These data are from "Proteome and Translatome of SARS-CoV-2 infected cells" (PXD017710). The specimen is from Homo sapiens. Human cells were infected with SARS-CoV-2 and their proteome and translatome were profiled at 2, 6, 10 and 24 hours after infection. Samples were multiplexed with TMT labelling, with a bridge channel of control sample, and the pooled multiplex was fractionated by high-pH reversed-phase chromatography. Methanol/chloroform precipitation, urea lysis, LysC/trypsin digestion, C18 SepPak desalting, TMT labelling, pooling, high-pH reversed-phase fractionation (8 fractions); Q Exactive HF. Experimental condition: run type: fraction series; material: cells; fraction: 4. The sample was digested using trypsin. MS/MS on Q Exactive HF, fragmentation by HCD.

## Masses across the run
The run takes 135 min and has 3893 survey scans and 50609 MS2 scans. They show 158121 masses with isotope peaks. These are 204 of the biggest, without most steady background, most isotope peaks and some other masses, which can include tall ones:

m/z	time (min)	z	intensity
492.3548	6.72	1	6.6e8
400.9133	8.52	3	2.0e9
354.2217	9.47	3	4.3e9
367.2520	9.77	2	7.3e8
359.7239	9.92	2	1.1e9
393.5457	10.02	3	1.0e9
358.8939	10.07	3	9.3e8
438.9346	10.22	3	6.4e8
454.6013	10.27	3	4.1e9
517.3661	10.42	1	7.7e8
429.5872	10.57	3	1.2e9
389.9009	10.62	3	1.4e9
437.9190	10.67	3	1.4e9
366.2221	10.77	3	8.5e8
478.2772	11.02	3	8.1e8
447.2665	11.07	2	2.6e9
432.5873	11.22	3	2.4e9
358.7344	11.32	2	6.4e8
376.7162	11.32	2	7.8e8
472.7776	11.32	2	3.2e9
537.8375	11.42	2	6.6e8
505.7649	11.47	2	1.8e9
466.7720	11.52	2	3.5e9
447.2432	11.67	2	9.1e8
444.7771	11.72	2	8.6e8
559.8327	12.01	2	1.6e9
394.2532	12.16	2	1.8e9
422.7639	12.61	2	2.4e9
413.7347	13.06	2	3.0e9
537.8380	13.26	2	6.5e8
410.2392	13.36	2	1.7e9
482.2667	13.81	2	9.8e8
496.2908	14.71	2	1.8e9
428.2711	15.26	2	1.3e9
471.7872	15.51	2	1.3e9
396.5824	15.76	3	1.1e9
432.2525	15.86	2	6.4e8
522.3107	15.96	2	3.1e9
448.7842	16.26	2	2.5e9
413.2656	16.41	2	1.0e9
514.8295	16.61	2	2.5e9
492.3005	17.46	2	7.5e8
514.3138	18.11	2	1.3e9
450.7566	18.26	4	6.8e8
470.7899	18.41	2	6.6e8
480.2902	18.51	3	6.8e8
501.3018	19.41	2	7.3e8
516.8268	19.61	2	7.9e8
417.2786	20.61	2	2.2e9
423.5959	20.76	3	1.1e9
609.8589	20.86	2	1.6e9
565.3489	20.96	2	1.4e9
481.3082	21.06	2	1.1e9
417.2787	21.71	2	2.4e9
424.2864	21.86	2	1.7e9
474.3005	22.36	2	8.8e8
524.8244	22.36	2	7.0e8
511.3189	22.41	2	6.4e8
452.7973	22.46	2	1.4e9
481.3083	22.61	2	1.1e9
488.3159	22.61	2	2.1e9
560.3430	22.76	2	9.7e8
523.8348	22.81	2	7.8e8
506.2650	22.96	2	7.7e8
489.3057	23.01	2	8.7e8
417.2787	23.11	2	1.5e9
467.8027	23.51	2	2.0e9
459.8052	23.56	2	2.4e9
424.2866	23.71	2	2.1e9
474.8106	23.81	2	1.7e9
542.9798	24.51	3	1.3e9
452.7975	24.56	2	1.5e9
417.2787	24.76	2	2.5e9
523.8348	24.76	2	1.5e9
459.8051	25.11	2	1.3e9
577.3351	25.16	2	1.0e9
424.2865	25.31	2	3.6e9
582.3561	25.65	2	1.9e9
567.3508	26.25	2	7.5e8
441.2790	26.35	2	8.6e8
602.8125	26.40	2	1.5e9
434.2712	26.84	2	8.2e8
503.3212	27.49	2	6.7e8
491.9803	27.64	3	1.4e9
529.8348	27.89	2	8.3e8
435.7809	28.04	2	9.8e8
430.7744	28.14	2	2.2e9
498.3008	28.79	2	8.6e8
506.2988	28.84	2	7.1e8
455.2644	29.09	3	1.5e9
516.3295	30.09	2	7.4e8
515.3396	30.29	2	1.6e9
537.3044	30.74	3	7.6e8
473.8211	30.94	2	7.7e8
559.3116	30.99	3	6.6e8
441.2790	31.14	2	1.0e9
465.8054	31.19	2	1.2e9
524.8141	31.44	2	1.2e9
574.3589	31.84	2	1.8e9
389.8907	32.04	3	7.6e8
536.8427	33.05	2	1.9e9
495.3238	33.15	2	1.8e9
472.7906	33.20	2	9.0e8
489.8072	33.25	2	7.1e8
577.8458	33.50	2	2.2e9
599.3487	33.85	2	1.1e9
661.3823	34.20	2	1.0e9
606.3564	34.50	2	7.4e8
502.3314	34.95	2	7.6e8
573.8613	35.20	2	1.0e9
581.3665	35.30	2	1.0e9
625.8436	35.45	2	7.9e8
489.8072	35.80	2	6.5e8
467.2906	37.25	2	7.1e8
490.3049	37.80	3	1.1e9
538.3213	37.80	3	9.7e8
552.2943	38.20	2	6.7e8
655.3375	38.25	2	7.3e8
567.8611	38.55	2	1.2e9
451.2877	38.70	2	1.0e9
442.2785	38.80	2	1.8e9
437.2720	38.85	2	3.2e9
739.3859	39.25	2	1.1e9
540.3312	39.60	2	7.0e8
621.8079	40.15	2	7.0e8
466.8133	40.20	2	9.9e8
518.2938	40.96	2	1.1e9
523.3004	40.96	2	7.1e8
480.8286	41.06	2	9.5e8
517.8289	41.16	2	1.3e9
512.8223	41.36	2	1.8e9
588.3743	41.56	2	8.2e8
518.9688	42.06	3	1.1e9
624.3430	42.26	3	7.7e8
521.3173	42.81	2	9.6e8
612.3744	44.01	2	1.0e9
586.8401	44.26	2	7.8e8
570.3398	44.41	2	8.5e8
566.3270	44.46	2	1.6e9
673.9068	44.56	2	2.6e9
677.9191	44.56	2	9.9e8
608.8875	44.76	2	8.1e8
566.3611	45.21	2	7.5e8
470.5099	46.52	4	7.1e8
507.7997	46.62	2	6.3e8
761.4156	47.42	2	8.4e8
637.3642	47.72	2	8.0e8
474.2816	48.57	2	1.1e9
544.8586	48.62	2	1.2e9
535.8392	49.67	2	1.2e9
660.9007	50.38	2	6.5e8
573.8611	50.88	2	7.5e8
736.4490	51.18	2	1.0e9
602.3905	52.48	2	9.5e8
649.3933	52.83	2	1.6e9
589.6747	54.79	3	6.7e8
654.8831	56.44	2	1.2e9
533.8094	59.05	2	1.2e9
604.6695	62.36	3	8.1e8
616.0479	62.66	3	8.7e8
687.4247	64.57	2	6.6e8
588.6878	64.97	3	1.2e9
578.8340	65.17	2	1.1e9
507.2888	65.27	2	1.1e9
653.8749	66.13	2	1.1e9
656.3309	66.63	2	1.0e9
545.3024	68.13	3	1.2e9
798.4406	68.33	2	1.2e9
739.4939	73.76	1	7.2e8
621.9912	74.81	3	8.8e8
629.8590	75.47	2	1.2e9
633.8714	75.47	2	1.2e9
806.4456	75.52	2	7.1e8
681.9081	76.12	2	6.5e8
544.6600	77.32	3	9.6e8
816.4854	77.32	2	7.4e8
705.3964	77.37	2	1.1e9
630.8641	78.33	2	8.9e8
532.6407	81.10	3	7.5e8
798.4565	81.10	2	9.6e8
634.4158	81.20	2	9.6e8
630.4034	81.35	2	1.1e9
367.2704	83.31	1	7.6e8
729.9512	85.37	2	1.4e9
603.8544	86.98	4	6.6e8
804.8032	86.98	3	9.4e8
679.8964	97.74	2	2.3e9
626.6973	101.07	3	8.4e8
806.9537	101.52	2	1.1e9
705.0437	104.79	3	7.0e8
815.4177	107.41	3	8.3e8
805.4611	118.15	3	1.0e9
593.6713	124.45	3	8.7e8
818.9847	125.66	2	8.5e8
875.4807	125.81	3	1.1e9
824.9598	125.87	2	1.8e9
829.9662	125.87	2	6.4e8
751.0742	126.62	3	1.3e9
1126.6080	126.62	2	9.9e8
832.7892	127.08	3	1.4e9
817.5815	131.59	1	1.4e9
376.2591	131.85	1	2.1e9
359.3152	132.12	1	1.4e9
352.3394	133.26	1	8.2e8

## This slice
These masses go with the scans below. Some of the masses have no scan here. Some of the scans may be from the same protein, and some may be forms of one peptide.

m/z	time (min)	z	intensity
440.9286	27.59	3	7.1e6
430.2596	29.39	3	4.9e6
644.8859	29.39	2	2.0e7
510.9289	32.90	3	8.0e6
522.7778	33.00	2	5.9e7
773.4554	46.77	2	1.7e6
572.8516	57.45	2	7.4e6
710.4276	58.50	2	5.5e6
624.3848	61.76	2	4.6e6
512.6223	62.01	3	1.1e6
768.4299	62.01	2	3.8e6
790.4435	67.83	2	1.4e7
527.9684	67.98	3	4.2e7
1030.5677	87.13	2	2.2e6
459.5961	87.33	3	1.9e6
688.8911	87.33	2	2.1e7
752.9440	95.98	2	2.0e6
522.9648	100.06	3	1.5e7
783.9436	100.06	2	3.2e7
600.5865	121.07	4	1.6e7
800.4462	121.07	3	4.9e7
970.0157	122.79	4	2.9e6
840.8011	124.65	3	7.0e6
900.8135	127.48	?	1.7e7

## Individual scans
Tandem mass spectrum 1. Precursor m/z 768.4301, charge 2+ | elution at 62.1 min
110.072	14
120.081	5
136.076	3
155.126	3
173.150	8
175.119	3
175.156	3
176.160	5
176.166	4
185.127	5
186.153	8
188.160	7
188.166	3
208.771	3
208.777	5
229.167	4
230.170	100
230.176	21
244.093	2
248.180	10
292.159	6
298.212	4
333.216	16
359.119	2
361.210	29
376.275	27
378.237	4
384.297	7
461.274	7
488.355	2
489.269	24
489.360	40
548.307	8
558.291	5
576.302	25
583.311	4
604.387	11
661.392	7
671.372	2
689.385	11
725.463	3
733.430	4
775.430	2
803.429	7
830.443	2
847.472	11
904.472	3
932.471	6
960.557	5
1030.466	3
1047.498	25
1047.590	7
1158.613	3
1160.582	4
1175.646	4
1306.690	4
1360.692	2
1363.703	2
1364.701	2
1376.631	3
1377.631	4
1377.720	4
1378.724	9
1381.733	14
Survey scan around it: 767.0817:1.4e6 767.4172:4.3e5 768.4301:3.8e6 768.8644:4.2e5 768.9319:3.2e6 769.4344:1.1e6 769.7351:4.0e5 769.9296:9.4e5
First choice: [+229.1629]-MQSINEDLK[+229.1629]
Conf.: almost certain
Also possible: none found
Source protein: Activating signal cointegrator 1 complex subunit 3 (ASCC3, Q8N3C0)
Peaks accounted for: [(230.17, "cleaved tag"), (244.09, "int NE"), (333.22, "a1+"), (359.12, "int NED"), (361.21, "b1+"), (376.28, "y1+"), (461.27, "a2+"), (489.27, "b2+"), (489.36, "y2+"), (548.31, "a3+"), (558.29, "b3-H2O+"), (576.30, "b3+"), (604.39, "y3+"), (661.39, "a4+"), (671.37, "b4-H2O+"), (689.39, "b4+"), (733.43, "y4+"), (775.43, "a5+"), (803.43, "b5+"), (830.44, "y5-NH3+"), (847.47, "y5+"), (904.47, "a6+"), (932.47, "b6+"), (960.56, "y6+"), (1030.47, "b7-NH3+"), (1047.50, "b7+"), (1047.59, "y7+"), (1158.61, "y8-NH3+"), (1160.58, "b8+"), (1175.65, "y8+")]

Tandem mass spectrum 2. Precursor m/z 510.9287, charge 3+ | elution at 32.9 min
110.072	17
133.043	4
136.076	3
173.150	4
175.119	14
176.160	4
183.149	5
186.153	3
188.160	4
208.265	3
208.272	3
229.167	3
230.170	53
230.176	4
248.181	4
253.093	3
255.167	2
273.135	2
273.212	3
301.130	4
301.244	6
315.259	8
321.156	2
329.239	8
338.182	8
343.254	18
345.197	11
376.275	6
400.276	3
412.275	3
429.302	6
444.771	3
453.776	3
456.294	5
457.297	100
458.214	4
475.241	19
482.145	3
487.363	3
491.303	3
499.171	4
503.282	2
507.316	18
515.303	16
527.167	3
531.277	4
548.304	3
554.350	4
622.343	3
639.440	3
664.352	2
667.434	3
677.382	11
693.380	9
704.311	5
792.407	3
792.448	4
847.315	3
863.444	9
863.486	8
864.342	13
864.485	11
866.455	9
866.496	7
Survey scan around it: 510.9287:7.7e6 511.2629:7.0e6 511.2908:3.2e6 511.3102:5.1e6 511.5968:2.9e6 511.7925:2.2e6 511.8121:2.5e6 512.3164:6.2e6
First choice: [+229.1629]-INPIC[+57.0215]NDHYR
Conf.: almost certain
Also possible: none found
Source protein: Lymphokine-activated killer T-cell-originated protein kinase (PBK, Q96KB5)
Peaks accounted for: [(110.07, "imm(H)"), (133.04, "imm(C(cam))"), (136.08, "imm(Y)"), (175.12, "y1+"), (230.17, "cleaved tag"), (253.09, "int DH"), (273.14, "int HY-CO"), (301.13, "int HY"), (315.26, "a1+"), (321.16, "y2-NH3+"), (338.18, "y2+"), (343.25, "b1+"), (429.30, "a2+"), (457.30, "b2+"), (458.21, "y3-NH3+"), (475.24, "y3+"), (527.17, "int C[+57.0215]NDH"), (554.35, "b3+"), (639.44, "a4+"), (667.43, "b4+"), (704.31, "y5+"), (847.32, "y6-NH3+"), (864.34, "y6+")]

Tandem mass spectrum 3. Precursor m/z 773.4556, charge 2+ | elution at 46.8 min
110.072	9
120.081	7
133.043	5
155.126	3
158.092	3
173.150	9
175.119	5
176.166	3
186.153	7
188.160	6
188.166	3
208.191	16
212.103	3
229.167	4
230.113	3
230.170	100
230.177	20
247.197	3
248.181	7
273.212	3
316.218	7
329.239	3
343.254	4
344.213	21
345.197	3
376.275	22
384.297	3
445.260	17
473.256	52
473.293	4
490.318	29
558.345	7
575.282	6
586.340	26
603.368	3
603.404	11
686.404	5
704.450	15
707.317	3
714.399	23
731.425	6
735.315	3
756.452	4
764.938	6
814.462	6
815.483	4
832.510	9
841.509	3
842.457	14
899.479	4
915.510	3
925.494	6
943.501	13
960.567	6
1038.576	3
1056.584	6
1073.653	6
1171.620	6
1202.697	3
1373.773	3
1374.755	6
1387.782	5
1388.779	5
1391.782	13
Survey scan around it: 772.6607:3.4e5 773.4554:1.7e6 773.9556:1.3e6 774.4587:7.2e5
First choice: [+229.1629]-NELQQTINK[+229.1629]
Conf.: almost certain
Also possible: none found
Source protein: Kinetochore protein NDC80 homolog (NDC80, O14777)
Peaks accounted for: [(212.10, "int QT-H2O"), (230.11, "int QT"), (230.17, "cleaved tag"), (316.22, "a1+"), (344.21, "b1+"), (376.28, "y1+"), (445.26, "a2+"), (473.26, "b2+"), (473.29, "y2-NH3+"), (490.32, "y2+"), (558.35, "a3+"), (586.34, "b3+"), (603.40, "y3+"), (686.40, "a4+"), (704.45, "y4+"), (714.40, "b4+"), (764.94, "p-NH3++"), (814.46, "a5+"), (815.48, "y5-NH3+"), (832.51, "y5+"), (842.46, "b5+"), (915.51, "a6+"), (925.49, "b6-H2O+"), (943.50, "b6+"), (960.57, "y6+"), (1038.58, "b7-H2O+"), (1056.58, "b7+"), (1073.65, "y7+"), (1202.70, "y8+")]

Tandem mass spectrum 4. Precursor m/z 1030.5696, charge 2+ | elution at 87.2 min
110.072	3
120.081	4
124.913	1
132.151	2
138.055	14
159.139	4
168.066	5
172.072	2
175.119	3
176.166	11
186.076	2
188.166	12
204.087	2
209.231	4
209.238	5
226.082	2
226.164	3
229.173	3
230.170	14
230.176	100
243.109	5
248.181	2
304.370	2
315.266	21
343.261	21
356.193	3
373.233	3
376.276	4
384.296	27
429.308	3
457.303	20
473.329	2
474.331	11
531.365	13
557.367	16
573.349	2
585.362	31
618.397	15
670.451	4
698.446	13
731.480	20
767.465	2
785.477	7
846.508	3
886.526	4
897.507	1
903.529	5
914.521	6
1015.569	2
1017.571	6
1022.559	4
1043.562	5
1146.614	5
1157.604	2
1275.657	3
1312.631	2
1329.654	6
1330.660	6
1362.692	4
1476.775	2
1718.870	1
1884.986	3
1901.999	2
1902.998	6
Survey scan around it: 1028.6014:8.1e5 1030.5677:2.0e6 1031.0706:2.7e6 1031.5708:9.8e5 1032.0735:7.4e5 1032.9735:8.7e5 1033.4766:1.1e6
First choice: no confident match

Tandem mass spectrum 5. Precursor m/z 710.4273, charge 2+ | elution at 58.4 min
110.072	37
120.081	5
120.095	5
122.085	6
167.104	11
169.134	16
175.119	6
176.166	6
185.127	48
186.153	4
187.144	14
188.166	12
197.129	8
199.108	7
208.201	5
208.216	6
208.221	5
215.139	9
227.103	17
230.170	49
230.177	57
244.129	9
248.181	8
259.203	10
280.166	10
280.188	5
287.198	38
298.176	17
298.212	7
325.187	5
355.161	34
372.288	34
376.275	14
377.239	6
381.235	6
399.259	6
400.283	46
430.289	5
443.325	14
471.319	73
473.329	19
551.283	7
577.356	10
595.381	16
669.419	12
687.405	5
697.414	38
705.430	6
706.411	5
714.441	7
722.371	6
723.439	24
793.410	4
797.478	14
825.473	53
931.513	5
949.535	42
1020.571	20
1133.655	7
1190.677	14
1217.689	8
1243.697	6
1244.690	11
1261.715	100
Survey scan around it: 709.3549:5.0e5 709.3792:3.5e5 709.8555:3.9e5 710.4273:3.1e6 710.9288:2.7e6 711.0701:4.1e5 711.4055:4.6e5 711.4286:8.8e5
First choice: unidentified

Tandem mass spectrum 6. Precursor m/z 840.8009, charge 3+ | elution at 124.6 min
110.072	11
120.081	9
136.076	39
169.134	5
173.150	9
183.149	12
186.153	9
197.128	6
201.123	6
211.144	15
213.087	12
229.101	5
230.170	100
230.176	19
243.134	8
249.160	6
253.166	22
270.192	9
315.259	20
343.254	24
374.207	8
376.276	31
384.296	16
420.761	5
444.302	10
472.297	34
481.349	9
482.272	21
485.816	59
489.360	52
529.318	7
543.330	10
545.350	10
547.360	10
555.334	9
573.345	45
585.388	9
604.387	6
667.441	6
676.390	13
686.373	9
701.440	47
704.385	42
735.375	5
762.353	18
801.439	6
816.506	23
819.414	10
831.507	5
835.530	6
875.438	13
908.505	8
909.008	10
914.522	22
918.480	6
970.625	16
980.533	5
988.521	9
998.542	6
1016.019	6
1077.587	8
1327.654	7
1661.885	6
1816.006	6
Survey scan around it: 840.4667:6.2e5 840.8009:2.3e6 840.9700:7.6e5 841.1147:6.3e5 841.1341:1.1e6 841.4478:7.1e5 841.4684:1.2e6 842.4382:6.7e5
First choice: [+229.1629]-LETMPLYLEDDIRPDIK[+229.1629] at M+1
Conf.: almost certain
Also possible: none found
Source protein: Stearoyl-CoA desaturase (SCD, O00767)
Peaks accounted for: [(136.08, "imm(Y)"), (183.15, "int PL-CO"), (211.14, "int PL"), (213.09, "int PD"), (229.10, "int MP"), (230.17, "cleaved tag"), (243.13, "int LE"), (270.19, "int IR"), (315.26, "a1+"), (343.25, "b1+"), (374.21, "int PLY"), (376.28, "y1+"), (420.76, "y5-NH3++"), (444.30, "a2+"), (472.30, "b2+"), (482.27, "int DIRP"), (485.82, "y6++"), (489.36, "y2+"), (543.33, "y7++"), (545.35, "a3+"), (555.33, "b3-H2O+"), (573.35, "b3+"), (604.39, "y3+"), (676.39, "a4+"), (686.37, "b4-H2O+"), (701.44, "y4+"), (704.39, "b4+"), (801.44, "b5+"), (908.51, "y13++"), (909.01, "y13++ isotope"), (914.52, "b6+"), (970.63, "y6+"), (1016.02, "b15++"), (1077.59, "b7+"), (1816.01, "y13+")]

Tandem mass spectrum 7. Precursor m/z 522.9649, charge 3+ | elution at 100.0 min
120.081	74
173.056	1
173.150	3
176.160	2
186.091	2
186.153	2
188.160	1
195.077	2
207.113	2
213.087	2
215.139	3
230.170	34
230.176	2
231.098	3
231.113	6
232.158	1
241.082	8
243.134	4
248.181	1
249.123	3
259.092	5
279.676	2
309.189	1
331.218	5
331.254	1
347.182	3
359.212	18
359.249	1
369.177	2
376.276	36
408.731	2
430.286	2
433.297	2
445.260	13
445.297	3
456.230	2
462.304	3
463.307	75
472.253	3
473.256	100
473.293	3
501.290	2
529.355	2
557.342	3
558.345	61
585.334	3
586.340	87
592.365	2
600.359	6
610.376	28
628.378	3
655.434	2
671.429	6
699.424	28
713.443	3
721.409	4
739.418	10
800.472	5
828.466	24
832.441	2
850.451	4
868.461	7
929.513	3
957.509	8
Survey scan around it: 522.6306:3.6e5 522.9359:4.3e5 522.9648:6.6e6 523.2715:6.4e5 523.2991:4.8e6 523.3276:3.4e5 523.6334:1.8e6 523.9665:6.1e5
First choice: [+229.1629]-ENILEEFSK[+229.1629]
Conf.: almost certain
Also possible: none found
Source protein: Heterogeneous nuclear ribonucleoprotein R (HNRNPR, O43390)
Peaks accounted for: [(120.08, "imm(F)"), (215.14, "int LE-CO"), (230.17, "cleaved tag"), (231.10, "int EE-CO"), (232.16, "y2++"), (241.08, "int EE-H2O"), (243.13, "int LE"), (259.09, "int EE"), (331.22, "a1+"), (359.21, "b1+"), (359.25, "y1-NH3+"), (376.28, "y1+"), (445.26, "a2+"), (445.30, "y2-H2O+"), (456.23, "b2-NH3+"), (463.31, "y2+"), (473.26, "b2+"), (558.35, "a3+"), (586.34, "b3+"), (592.37, "y3-H2O+"), (610.38, "y3+"), (671.43, "a4+"), (699.42, "b4+"), (721.41, "y4-H2O+"), (739.42, "y4+"), (800.47, "a5+"), (828.47, "b5+"), (850.45, "y5-H2O+"), (868.46, "y5+"), (929.51, "a6+"), (957.51, "b6+")]

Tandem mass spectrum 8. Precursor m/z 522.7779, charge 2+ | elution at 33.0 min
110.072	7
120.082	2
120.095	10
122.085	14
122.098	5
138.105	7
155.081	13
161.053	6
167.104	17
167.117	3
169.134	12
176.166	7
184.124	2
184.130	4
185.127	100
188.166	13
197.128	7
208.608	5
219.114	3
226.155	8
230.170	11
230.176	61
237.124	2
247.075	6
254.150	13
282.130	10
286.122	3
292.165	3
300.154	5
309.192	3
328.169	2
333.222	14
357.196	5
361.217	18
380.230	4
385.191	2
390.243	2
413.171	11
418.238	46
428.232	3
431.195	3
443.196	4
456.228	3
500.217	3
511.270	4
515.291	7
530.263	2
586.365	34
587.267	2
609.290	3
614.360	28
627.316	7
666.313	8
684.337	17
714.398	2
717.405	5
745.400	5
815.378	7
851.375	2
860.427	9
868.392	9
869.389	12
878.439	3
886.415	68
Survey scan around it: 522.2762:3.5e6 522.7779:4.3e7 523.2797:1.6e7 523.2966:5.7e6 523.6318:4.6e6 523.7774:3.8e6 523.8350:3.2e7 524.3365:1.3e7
First choice: no peptide assigned

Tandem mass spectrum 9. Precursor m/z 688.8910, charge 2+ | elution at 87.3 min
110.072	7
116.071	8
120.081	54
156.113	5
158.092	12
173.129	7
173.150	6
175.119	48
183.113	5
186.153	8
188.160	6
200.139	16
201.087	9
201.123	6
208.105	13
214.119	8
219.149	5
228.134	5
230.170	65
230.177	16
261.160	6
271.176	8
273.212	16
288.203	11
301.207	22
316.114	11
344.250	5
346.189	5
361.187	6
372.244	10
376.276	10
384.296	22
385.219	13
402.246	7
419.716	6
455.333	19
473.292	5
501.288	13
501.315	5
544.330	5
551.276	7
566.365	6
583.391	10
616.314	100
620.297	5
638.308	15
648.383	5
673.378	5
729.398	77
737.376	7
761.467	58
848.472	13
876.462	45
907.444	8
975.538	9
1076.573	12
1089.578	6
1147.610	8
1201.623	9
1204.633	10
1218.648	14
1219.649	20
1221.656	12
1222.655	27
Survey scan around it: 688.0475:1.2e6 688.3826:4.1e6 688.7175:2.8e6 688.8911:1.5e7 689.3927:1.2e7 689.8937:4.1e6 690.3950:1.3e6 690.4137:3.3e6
First choice: [+229.1629]-AAEDLFVNIR
Conf.: almost certain
Also possible: none found
Source protein: Nck-associated protein 1 (NCKAP1, Q9Y2A7)
Peaks accounted for: [(120.08, "imm(F)"), (158.09, "y1-NH3+"), (175.12, "y1+"), (200.14, "int NI-CO"), (201.09, "int AE"), (214.12, "int VN"), (228.13, "int NI"), (230.17, "cleaved tag"), (261.16, "int LF"), (271.18, "y2-NH3+"), (273.21, "a1+"), (288.20, "y2+"), (301.21, "b1+"), (316.11, "int AED"), (344.25, "a2+"), (361.19, "int FVN"), (372.24, "b2+"), (385.22, "y3-NH3+"), (402.25, "y3+"), (473.29, "a3+"), (501.29, "b3+"), (501.32, "y4+"), (616.31, "b4+"), (648.38, "y5+"), (729.40, "b5+"), (761.47, "y6+"), (848.47, "a6+"), (876.46, "b6+"), (975.54, "b7+"), (1076.57, "y9+"), (1089.58, "b8+")]

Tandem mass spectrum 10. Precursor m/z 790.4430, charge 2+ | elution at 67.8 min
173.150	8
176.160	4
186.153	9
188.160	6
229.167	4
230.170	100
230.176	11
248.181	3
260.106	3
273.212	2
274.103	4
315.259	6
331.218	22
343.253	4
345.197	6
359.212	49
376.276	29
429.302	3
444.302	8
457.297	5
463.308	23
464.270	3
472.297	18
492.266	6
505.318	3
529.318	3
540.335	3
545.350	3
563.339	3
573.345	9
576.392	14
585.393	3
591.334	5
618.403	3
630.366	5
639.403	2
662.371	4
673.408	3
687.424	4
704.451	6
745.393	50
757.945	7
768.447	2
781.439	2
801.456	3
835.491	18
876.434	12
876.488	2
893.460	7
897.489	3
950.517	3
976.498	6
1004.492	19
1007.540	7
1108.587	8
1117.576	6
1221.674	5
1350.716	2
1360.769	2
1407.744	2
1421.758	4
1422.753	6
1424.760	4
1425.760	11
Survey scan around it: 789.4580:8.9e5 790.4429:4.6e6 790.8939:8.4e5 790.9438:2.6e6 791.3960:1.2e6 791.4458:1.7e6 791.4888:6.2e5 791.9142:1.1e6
First choice: [+229.1629]-ELTGDMQLSK[+229.1629]
Conf.: almost certain
Also possible: none found
Source protein: Activating signal cointegrator 1 complex subunit 3 (ASCC3, Q8N3C0)
Peaks accounted for: [(230.17, "cleaved tag"), (260.11, "int MQ"), (274.10, "int TGD"), (331.22, "a1+"), (359.21, "b1+"), (376.28, "y1+"), (444.30, "a2+"), (463.31, "y2+"), (472.30, "b2+"), (545.35, "a3+"), (573.35, "b3+"), (576.39, "y3+"), (630.37, "b4+"), (687.42, "y4-NH3+"), (704.45, "y4+"), (745.39, "b5+"), (781.44, "p-H2O++"), (835.49, "y5+"), (876.43, "b6+"), (950.52, "y6+"), (976.50, "a7+"), (1004.49, "b7+"), (1007.54, "y7+"), (1108.59, "y8+"), (1117.58, "b8+"), (1221.67, "y9+")]

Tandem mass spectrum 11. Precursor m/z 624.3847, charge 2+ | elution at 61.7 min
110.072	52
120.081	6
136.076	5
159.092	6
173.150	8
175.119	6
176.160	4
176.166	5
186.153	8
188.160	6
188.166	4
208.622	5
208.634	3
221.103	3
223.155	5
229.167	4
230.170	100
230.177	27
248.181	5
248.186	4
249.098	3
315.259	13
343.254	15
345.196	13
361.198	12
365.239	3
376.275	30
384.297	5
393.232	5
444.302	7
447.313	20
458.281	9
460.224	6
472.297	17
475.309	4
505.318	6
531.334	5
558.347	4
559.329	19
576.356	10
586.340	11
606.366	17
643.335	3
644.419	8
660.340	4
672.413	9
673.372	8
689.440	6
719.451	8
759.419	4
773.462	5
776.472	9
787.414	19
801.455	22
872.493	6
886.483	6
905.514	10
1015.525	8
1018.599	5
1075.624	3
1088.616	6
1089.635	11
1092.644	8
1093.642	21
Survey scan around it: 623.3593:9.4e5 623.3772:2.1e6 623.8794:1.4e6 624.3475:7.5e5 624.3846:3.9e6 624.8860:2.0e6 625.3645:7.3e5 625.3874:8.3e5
First choice: [+229.1629]-LESLEAK[+229.1629]
Conf.: almost certain
Also possible: none found
Source protein: Kinetochore protein NDC80 homolog (NDC80, O14777)
Peaks accounted for: [(230.17, "cleaved tag"), (315.26, "a1+"), (343.25, "b1+"), (376.28, "y1+"), (444.30, "a2+"), (447.31, "y2+"), (472.30, "b2+"), (531.33, "a3+"), (558.35, "y3-H2O+"), (559.33, "b3+"), (576.36, "y3+"), (644.42, "a4+"), (672.41, "b4+"), (689.44, "y4+"), (773.46, "a5+"), (776.47, "y5+"), (801.46, "b5+"), (872.49, "b6+"), (905.51, "y6+")]

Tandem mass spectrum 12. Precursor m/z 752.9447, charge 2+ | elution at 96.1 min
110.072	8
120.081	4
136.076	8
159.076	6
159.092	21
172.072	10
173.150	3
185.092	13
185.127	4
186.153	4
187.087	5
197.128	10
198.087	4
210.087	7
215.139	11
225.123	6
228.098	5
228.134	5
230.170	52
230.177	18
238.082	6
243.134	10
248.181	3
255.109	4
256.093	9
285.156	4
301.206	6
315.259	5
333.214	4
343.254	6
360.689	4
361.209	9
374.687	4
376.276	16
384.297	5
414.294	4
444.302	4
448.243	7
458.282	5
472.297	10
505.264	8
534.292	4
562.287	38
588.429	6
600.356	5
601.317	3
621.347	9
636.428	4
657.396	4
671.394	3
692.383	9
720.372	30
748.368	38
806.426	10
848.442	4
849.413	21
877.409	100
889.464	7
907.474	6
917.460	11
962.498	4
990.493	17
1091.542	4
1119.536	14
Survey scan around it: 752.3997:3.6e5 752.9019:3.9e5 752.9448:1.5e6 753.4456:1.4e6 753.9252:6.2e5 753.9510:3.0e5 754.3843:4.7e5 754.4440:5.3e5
First choice: [+229.1629]-IEQAMDLVK[+229.1629]
Conf.: highly likely
Also possible: none found
Source protein: TSC22 domain family protein 1 (TSC22D1, Q15714) (or a close relative)
Peaks accounted for: [(230.17, "cleaved tag"), (315.26, "a1+"), (343.25, "b1+"), (376.28, "y1+"), (444.30, "a2+"), (472.30, "b2+"), (588.43, "y3+"), (600.36, "b3+"), (671.39, "b4+"), (889.46, "a6+"), (917.46, "b6+")]

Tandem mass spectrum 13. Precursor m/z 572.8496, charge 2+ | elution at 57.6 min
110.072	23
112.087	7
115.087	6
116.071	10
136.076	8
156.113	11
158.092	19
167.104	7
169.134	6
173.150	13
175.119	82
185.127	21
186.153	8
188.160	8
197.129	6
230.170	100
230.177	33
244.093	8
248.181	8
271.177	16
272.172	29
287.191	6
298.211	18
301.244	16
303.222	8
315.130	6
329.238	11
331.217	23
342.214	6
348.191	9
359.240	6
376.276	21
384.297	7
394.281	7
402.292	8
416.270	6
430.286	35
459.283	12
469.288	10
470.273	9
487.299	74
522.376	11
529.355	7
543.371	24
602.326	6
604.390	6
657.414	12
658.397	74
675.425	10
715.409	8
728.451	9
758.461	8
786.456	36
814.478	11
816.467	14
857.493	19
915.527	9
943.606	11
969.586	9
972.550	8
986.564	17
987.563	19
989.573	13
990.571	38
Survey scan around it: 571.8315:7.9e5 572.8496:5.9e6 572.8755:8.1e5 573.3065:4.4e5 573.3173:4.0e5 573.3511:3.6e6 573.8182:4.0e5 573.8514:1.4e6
First choice: [+229.1629]-TVLDQALR
Conf.: almost certain
Also possible: none found
Source protein: Activating signal cointegrator 1 complex subunit 3 (ASCC3, Q8N3C0)
Peaks accounted for: [(112.09, "imm(R-NH3)"), (158.09, "y1-NH3+"), (175.12, "y1+"), (185.13, "int AL"), (230.17, "cleaved tag"), (244.09, "int DQ"), (271.18, "y2-NH3+"), (303.22, "a1+"), (315.13, "int DQA"), (331.22, "b1+"), (342.21, "y3-NH3+"), (359.24, "y3+"), (402.29, "a2+"), (430.29, "b2+"), (469.29, "y4-H2O+"), (470.27, "y4-NH3+"), (487.30, "y4+"), (543.37, "b3+"), (602.33, "y5+"), (658.40, "b4+"), (715.41, "y6+"), (758.46, "a5+"), (786.46, "b5+"), (814.48, "y7+"), (857.49, "b6+")]

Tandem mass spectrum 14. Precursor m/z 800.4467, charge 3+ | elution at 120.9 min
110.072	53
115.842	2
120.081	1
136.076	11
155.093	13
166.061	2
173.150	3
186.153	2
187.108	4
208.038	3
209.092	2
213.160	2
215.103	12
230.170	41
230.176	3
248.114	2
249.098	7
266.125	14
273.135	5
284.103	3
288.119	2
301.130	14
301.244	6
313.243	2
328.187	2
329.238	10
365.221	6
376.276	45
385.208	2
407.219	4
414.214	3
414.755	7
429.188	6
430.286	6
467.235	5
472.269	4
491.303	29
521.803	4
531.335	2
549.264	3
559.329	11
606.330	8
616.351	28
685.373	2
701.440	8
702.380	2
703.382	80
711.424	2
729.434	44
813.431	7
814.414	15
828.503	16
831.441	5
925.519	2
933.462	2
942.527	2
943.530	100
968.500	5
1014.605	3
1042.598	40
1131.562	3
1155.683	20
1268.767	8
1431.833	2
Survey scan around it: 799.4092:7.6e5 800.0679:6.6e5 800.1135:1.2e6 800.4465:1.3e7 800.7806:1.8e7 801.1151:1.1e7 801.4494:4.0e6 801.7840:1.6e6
First choice: [+229.1629]-VTEGLVDVILYHQPDDK[+229.1629]
Conf.: almost certain
Also possible: none found
Source protein: Heterogeneous nuclear ribonucleoprotein R (HNRNPR, O43390)
Peaks accounted for: [(110.07, "imm(H)"), (136.08, "imm(Y)"), (187.11, "int VD-CO"), (213.16, "int LV"), (215.10, "int VD"), (230.17, "cleaved tag"), (266.13, "int HQ"), (273.14, "int YH-CO"), (288.12, "int TEG"), (301.13, "int YH"), (301.24, "a1+"), (328.19, "int LVD"), (329.24, "b1+"), (376.28, "y1+"), (385.21, "int GLVD"), (407.22, "y5-H2O++"), (414.21, "int LYH"), (429.19, "int YHQ"), (430.29, "b2+"), (491.30, "y2+"), (531.34, "a3+"), (559.33, "b3+"), (606.33, "y3+"), (616.35, "b4+"), (685.37, "y4-H2O+"), (701.44, "a5+"), (703.38, "y4+"), (711.42, "b5-H2O+"), (729.43, "b5+"), (813.43, "y5-H2O+"), (814.41, "y5-NH3+"), (828.50, "b6+"), (831.44, "y5+"), (925.52, "b7-H2O+"), (943.53, "b7+"), (968.50, "y6+"), (1014.61, "a8+"), (1042.60, "b8+"), (1131.56, "y7+"), (1155.68, "b9+"), (1268.77, "b10+"), (1431.83, "b11+")]

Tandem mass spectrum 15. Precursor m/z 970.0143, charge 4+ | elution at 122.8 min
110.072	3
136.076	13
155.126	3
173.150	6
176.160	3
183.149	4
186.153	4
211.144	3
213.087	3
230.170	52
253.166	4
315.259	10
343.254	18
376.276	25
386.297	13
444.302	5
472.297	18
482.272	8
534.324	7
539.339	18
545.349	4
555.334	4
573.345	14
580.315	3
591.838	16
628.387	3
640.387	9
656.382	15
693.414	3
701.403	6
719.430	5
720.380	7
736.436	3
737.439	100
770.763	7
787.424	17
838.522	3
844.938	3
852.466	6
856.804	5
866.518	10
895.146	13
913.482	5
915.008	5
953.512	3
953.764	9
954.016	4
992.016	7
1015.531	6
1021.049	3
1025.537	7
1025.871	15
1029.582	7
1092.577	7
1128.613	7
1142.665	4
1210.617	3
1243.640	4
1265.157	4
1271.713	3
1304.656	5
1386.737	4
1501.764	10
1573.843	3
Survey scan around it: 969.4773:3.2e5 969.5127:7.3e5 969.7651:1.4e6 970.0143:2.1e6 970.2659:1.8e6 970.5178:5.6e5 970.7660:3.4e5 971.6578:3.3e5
First choice: [+229.1629]-LETM[+15.9949]PLYLEDDIRPDIK[+229.1629]DDIYDPTYK[+229.1629] at M+2
Conf.: almost certain
Also possible: none found
Source protein: Stearoyl-CoA desaturase (SCD, O00767)
Peaks accounted for: [(136.08, "imm(Y)"), (183.15, "int PL-CO"), (211.14, "int PL"), (213.09, "int PD"), (230.17, "cleaved tag"), (315.26, "a1+"), (343.25, "b1+"), (376.28, "y1+"), (444.30, "a2+"), (472.30, "b2+"), (482.27, "int DIRP"), (539.34, "y2+"), (545.35, "a3+"), (555.33, "b3-H2O+"), (573.35, "b3+"), (640.39, "y3+"), (656.38, "b4-CH4SO+"), (701.40, "int DIK[+229.1629]D"), (719.43, "y4-H2O+"), (720.38, "b4+"), (737.44, "y4+"), (770.76, "y15+++"), (852.47, "y5+"), (866.52, "b6-CH4SO+"), (913.48, "int PDIK[+229.1629]DD"), (915.01, "y11++"), (953.51, "p-CH4SO++++"), (953.76, "p-CH4SO++++ isotope"), (954.02, "p-CH4SO++++ 2nd isotope"), (1015.53, "y6+"), (1021.05, "y13++"), (1029.58, "b7-CH4SO+"), (1128.61, "y7+"), (1142.67, "b8-CH4SO+"), (1243.64, "y8+"), (1271.71, "b9-CH4SO+"), (1386.74, "b10-CH4SO+"), (1501.76, "b11-CH4SO+")]

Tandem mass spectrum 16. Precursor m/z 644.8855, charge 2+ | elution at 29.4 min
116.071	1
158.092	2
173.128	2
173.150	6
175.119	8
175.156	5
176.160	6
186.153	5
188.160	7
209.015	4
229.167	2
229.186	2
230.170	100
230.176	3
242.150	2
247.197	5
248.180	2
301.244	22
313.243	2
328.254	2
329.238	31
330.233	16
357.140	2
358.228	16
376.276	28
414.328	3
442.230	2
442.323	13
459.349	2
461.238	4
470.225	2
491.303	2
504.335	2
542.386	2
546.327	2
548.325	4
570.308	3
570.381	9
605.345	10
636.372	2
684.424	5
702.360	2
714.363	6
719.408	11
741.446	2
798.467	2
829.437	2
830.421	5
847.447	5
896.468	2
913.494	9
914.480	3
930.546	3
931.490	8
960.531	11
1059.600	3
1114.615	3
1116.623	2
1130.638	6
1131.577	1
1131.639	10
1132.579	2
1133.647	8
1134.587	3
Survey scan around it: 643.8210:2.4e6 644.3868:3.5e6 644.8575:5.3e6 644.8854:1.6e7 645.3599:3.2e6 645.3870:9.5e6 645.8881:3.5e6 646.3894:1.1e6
First choice: [+229.1629]-VLQNGGDK[+229.1629]
Conf.: almost certain
Also possible: none found
Source protein: Stearoyl-CoA desaturase (SCD, O00767)
Peaks accounted for: [(230.17, "cleaved tag"), (301.24, "a1+"), (329.24, "b1+"), (376.28, "y1+"), (414.33, "a2+"), (442.32, "b2+"), (491.30, "y2+"), (542.39, "a3+"), (548.33, "y3+"), (570.38, "b3+"), (605.35, "y4+"), (636.37, "p-NH3++"), (684.42, "b4+"), (702.36, "y5-NH3+"), (741.45, "b5+"), (798.47, "b6+"), (829.44, "y6-H2O+"), (830.42, "y6-NH3+"), (847.45, "y6+"), (896.47, "b7-NH3+"), (913.49, "b7+"), (960.53, "y7+")]

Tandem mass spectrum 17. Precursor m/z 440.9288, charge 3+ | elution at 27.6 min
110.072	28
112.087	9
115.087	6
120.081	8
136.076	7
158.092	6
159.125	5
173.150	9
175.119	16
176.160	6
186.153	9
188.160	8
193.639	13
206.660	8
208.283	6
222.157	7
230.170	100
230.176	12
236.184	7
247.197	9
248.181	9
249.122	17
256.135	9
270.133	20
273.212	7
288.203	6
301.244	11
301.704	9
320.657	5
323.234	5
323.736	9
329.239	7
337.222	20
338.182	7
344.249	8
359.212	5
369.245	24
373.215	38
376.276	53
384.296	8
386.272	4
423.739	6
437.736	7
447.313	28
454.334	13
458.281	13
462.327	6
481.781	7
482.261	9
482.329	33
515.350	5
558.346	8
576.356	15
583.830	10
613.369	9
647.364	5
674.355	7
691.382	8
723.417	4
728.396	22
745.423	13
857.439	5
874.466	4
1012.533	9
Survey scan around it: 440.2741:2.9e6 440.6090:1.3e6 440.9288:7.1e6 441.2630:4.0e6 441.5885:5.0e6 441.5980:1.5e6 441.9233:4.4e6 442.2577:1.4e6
First choice: [+229.1629]-RLMDEAK[+229.1629]
Conf.: almost certain
Also possible: none found
Source protein: Lymphokine-activated killer T-cell-originated protein kinase (PBK, Q96KB5)
Peaks accounted for: [(112.09, "imm(R-NH3)"), (193.64, "b1++"), (230.17, "cleaved tag"), (373.22, "b4++"), (376.28, "y1+"), (386.27, "b1+"), (437.74, "b5++"), (447.31, "y2+"), (482.33, "b2-NH3+"), (558.35, "y3-H2O+"), (576.36, "y3+"), (613.37, "b3-NH3+"), (674.36, "y4-NH3+"), (691.38, "y4+"), (728.40, "b4-NH3+"), (745.42, "b4+"), (857.44, "b5-NH3+"), (874.47, "b5+")]

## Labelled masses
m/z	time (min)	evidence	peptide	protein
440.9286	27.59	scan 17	[+229.1629]-RLMDEAK[+229.1629]	PBK
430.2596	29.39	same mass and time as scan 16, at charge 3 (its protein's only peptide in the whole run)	[+229.1629]-VLQNGGDK[+229.1629]	SCD (rests on one peptide)
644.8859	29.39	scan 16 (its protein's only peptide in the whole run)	[+229.1629]-VLQNGGDK[+229.1629]	SCD (rests on one peptide)
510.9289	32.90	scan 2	[+229.1629]-INPIC[+57.0215]NDHYR	PBK
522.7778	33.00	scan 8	unassigned	-
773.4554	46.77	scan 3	[+229.1629]-NELQQTINK[+229.1629]	NDC80
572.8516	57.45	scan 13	[+229.1629]-TVLDQALR	ASCC3
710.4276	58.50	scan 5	unassigned	-
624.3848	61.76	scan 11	[+229.1629]-LESLEAK[+229.1629]	NDC80
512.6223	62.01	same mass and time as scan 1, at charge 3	[+229.1629]-MQSINEDLK[+229.1629]	ASCC3
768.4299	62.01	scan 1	[+229.1629]-MQSINEDLK[+229.1629]	ASCC3
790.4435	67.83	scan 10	[+229.1629]-ELTGDMQLSK[+229.1629]	ASCC3
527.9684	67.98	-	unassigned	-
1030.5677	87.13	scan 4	unassigned	-
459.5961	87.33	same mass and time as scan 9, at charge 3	[+229.1629]-AAEDLFVNIR	NCKAP1
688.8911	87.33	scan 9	[+229.1629]-AAEDLFVNIR	NCKAP1
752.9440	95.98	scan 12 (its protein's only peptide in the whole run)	[+229.1629]-IEQAMDLVK[+229.1629]	TSC22D1 (or a close relative) (rests on one peptide)
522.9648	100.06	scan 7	[+229.1629]-ENILEEFSK[+229.1629]	HNRNPR
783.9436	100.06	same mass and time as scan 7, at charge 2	[+229.1629]-ENILEEFSK[+229.1629]	HNRNPR
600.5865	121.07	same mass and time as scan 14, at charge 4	[+229.1629]-VTEGLVDVILYHQPDDK[+229.1629]	HNRNPR
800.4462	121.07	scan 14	[+229.1629]-VTEGLVDVILYHQPDDK[+229.1629]	HNRNPR
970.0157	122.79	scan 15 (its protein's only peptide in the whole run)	[+229.1629]-LETM[+15.9949]PLYLEDDIRPDIK[+229.1629]DDIYDPTYK[+229.1629] at M+2	SCD (rests on one peptide)
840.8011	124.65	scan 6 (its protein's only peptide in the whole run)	[+229.1629]-LETMPLYLEDDIRPDIK[+229.1629] at M+1	SCD (rests on one peptide)
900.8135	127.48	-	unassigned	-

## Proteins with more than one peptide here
- Scans 1, 10 and 13: 3 peptides of Activating signal cointegrator 1 complex subunit 3 (ASCC3, Q8N3C0). These scans cover residues 63-71, 563-572 and 1915-1922 of its 2202 residues.
- Scans 2 and 17: 2 peptides of Lymphokine-activated killer T-cell-originated protein kinase (PBK, Q96KB5). These scans cover residues 66-75 and 81-87 of its 322 residues.
- Scans 3 and 11: 2 peptides of Kinetochore protein NDC80 homolog (NDC80, O14777). These scans cover residues 265-271 and 374-382 of its 642 residues.
- Scans 6, 15 and 16: 3 peptides of Stearoyl-CoA desaturase (SCD, O00767). These scans cover residues 27-60 of its 359 residues.
- Scans 7 and 14: 2 peptides of Heterogeneous nuclear ribonucleoprotein R (HNRNPR, O43390). These scans cover residues 260-285 of its 633 residues.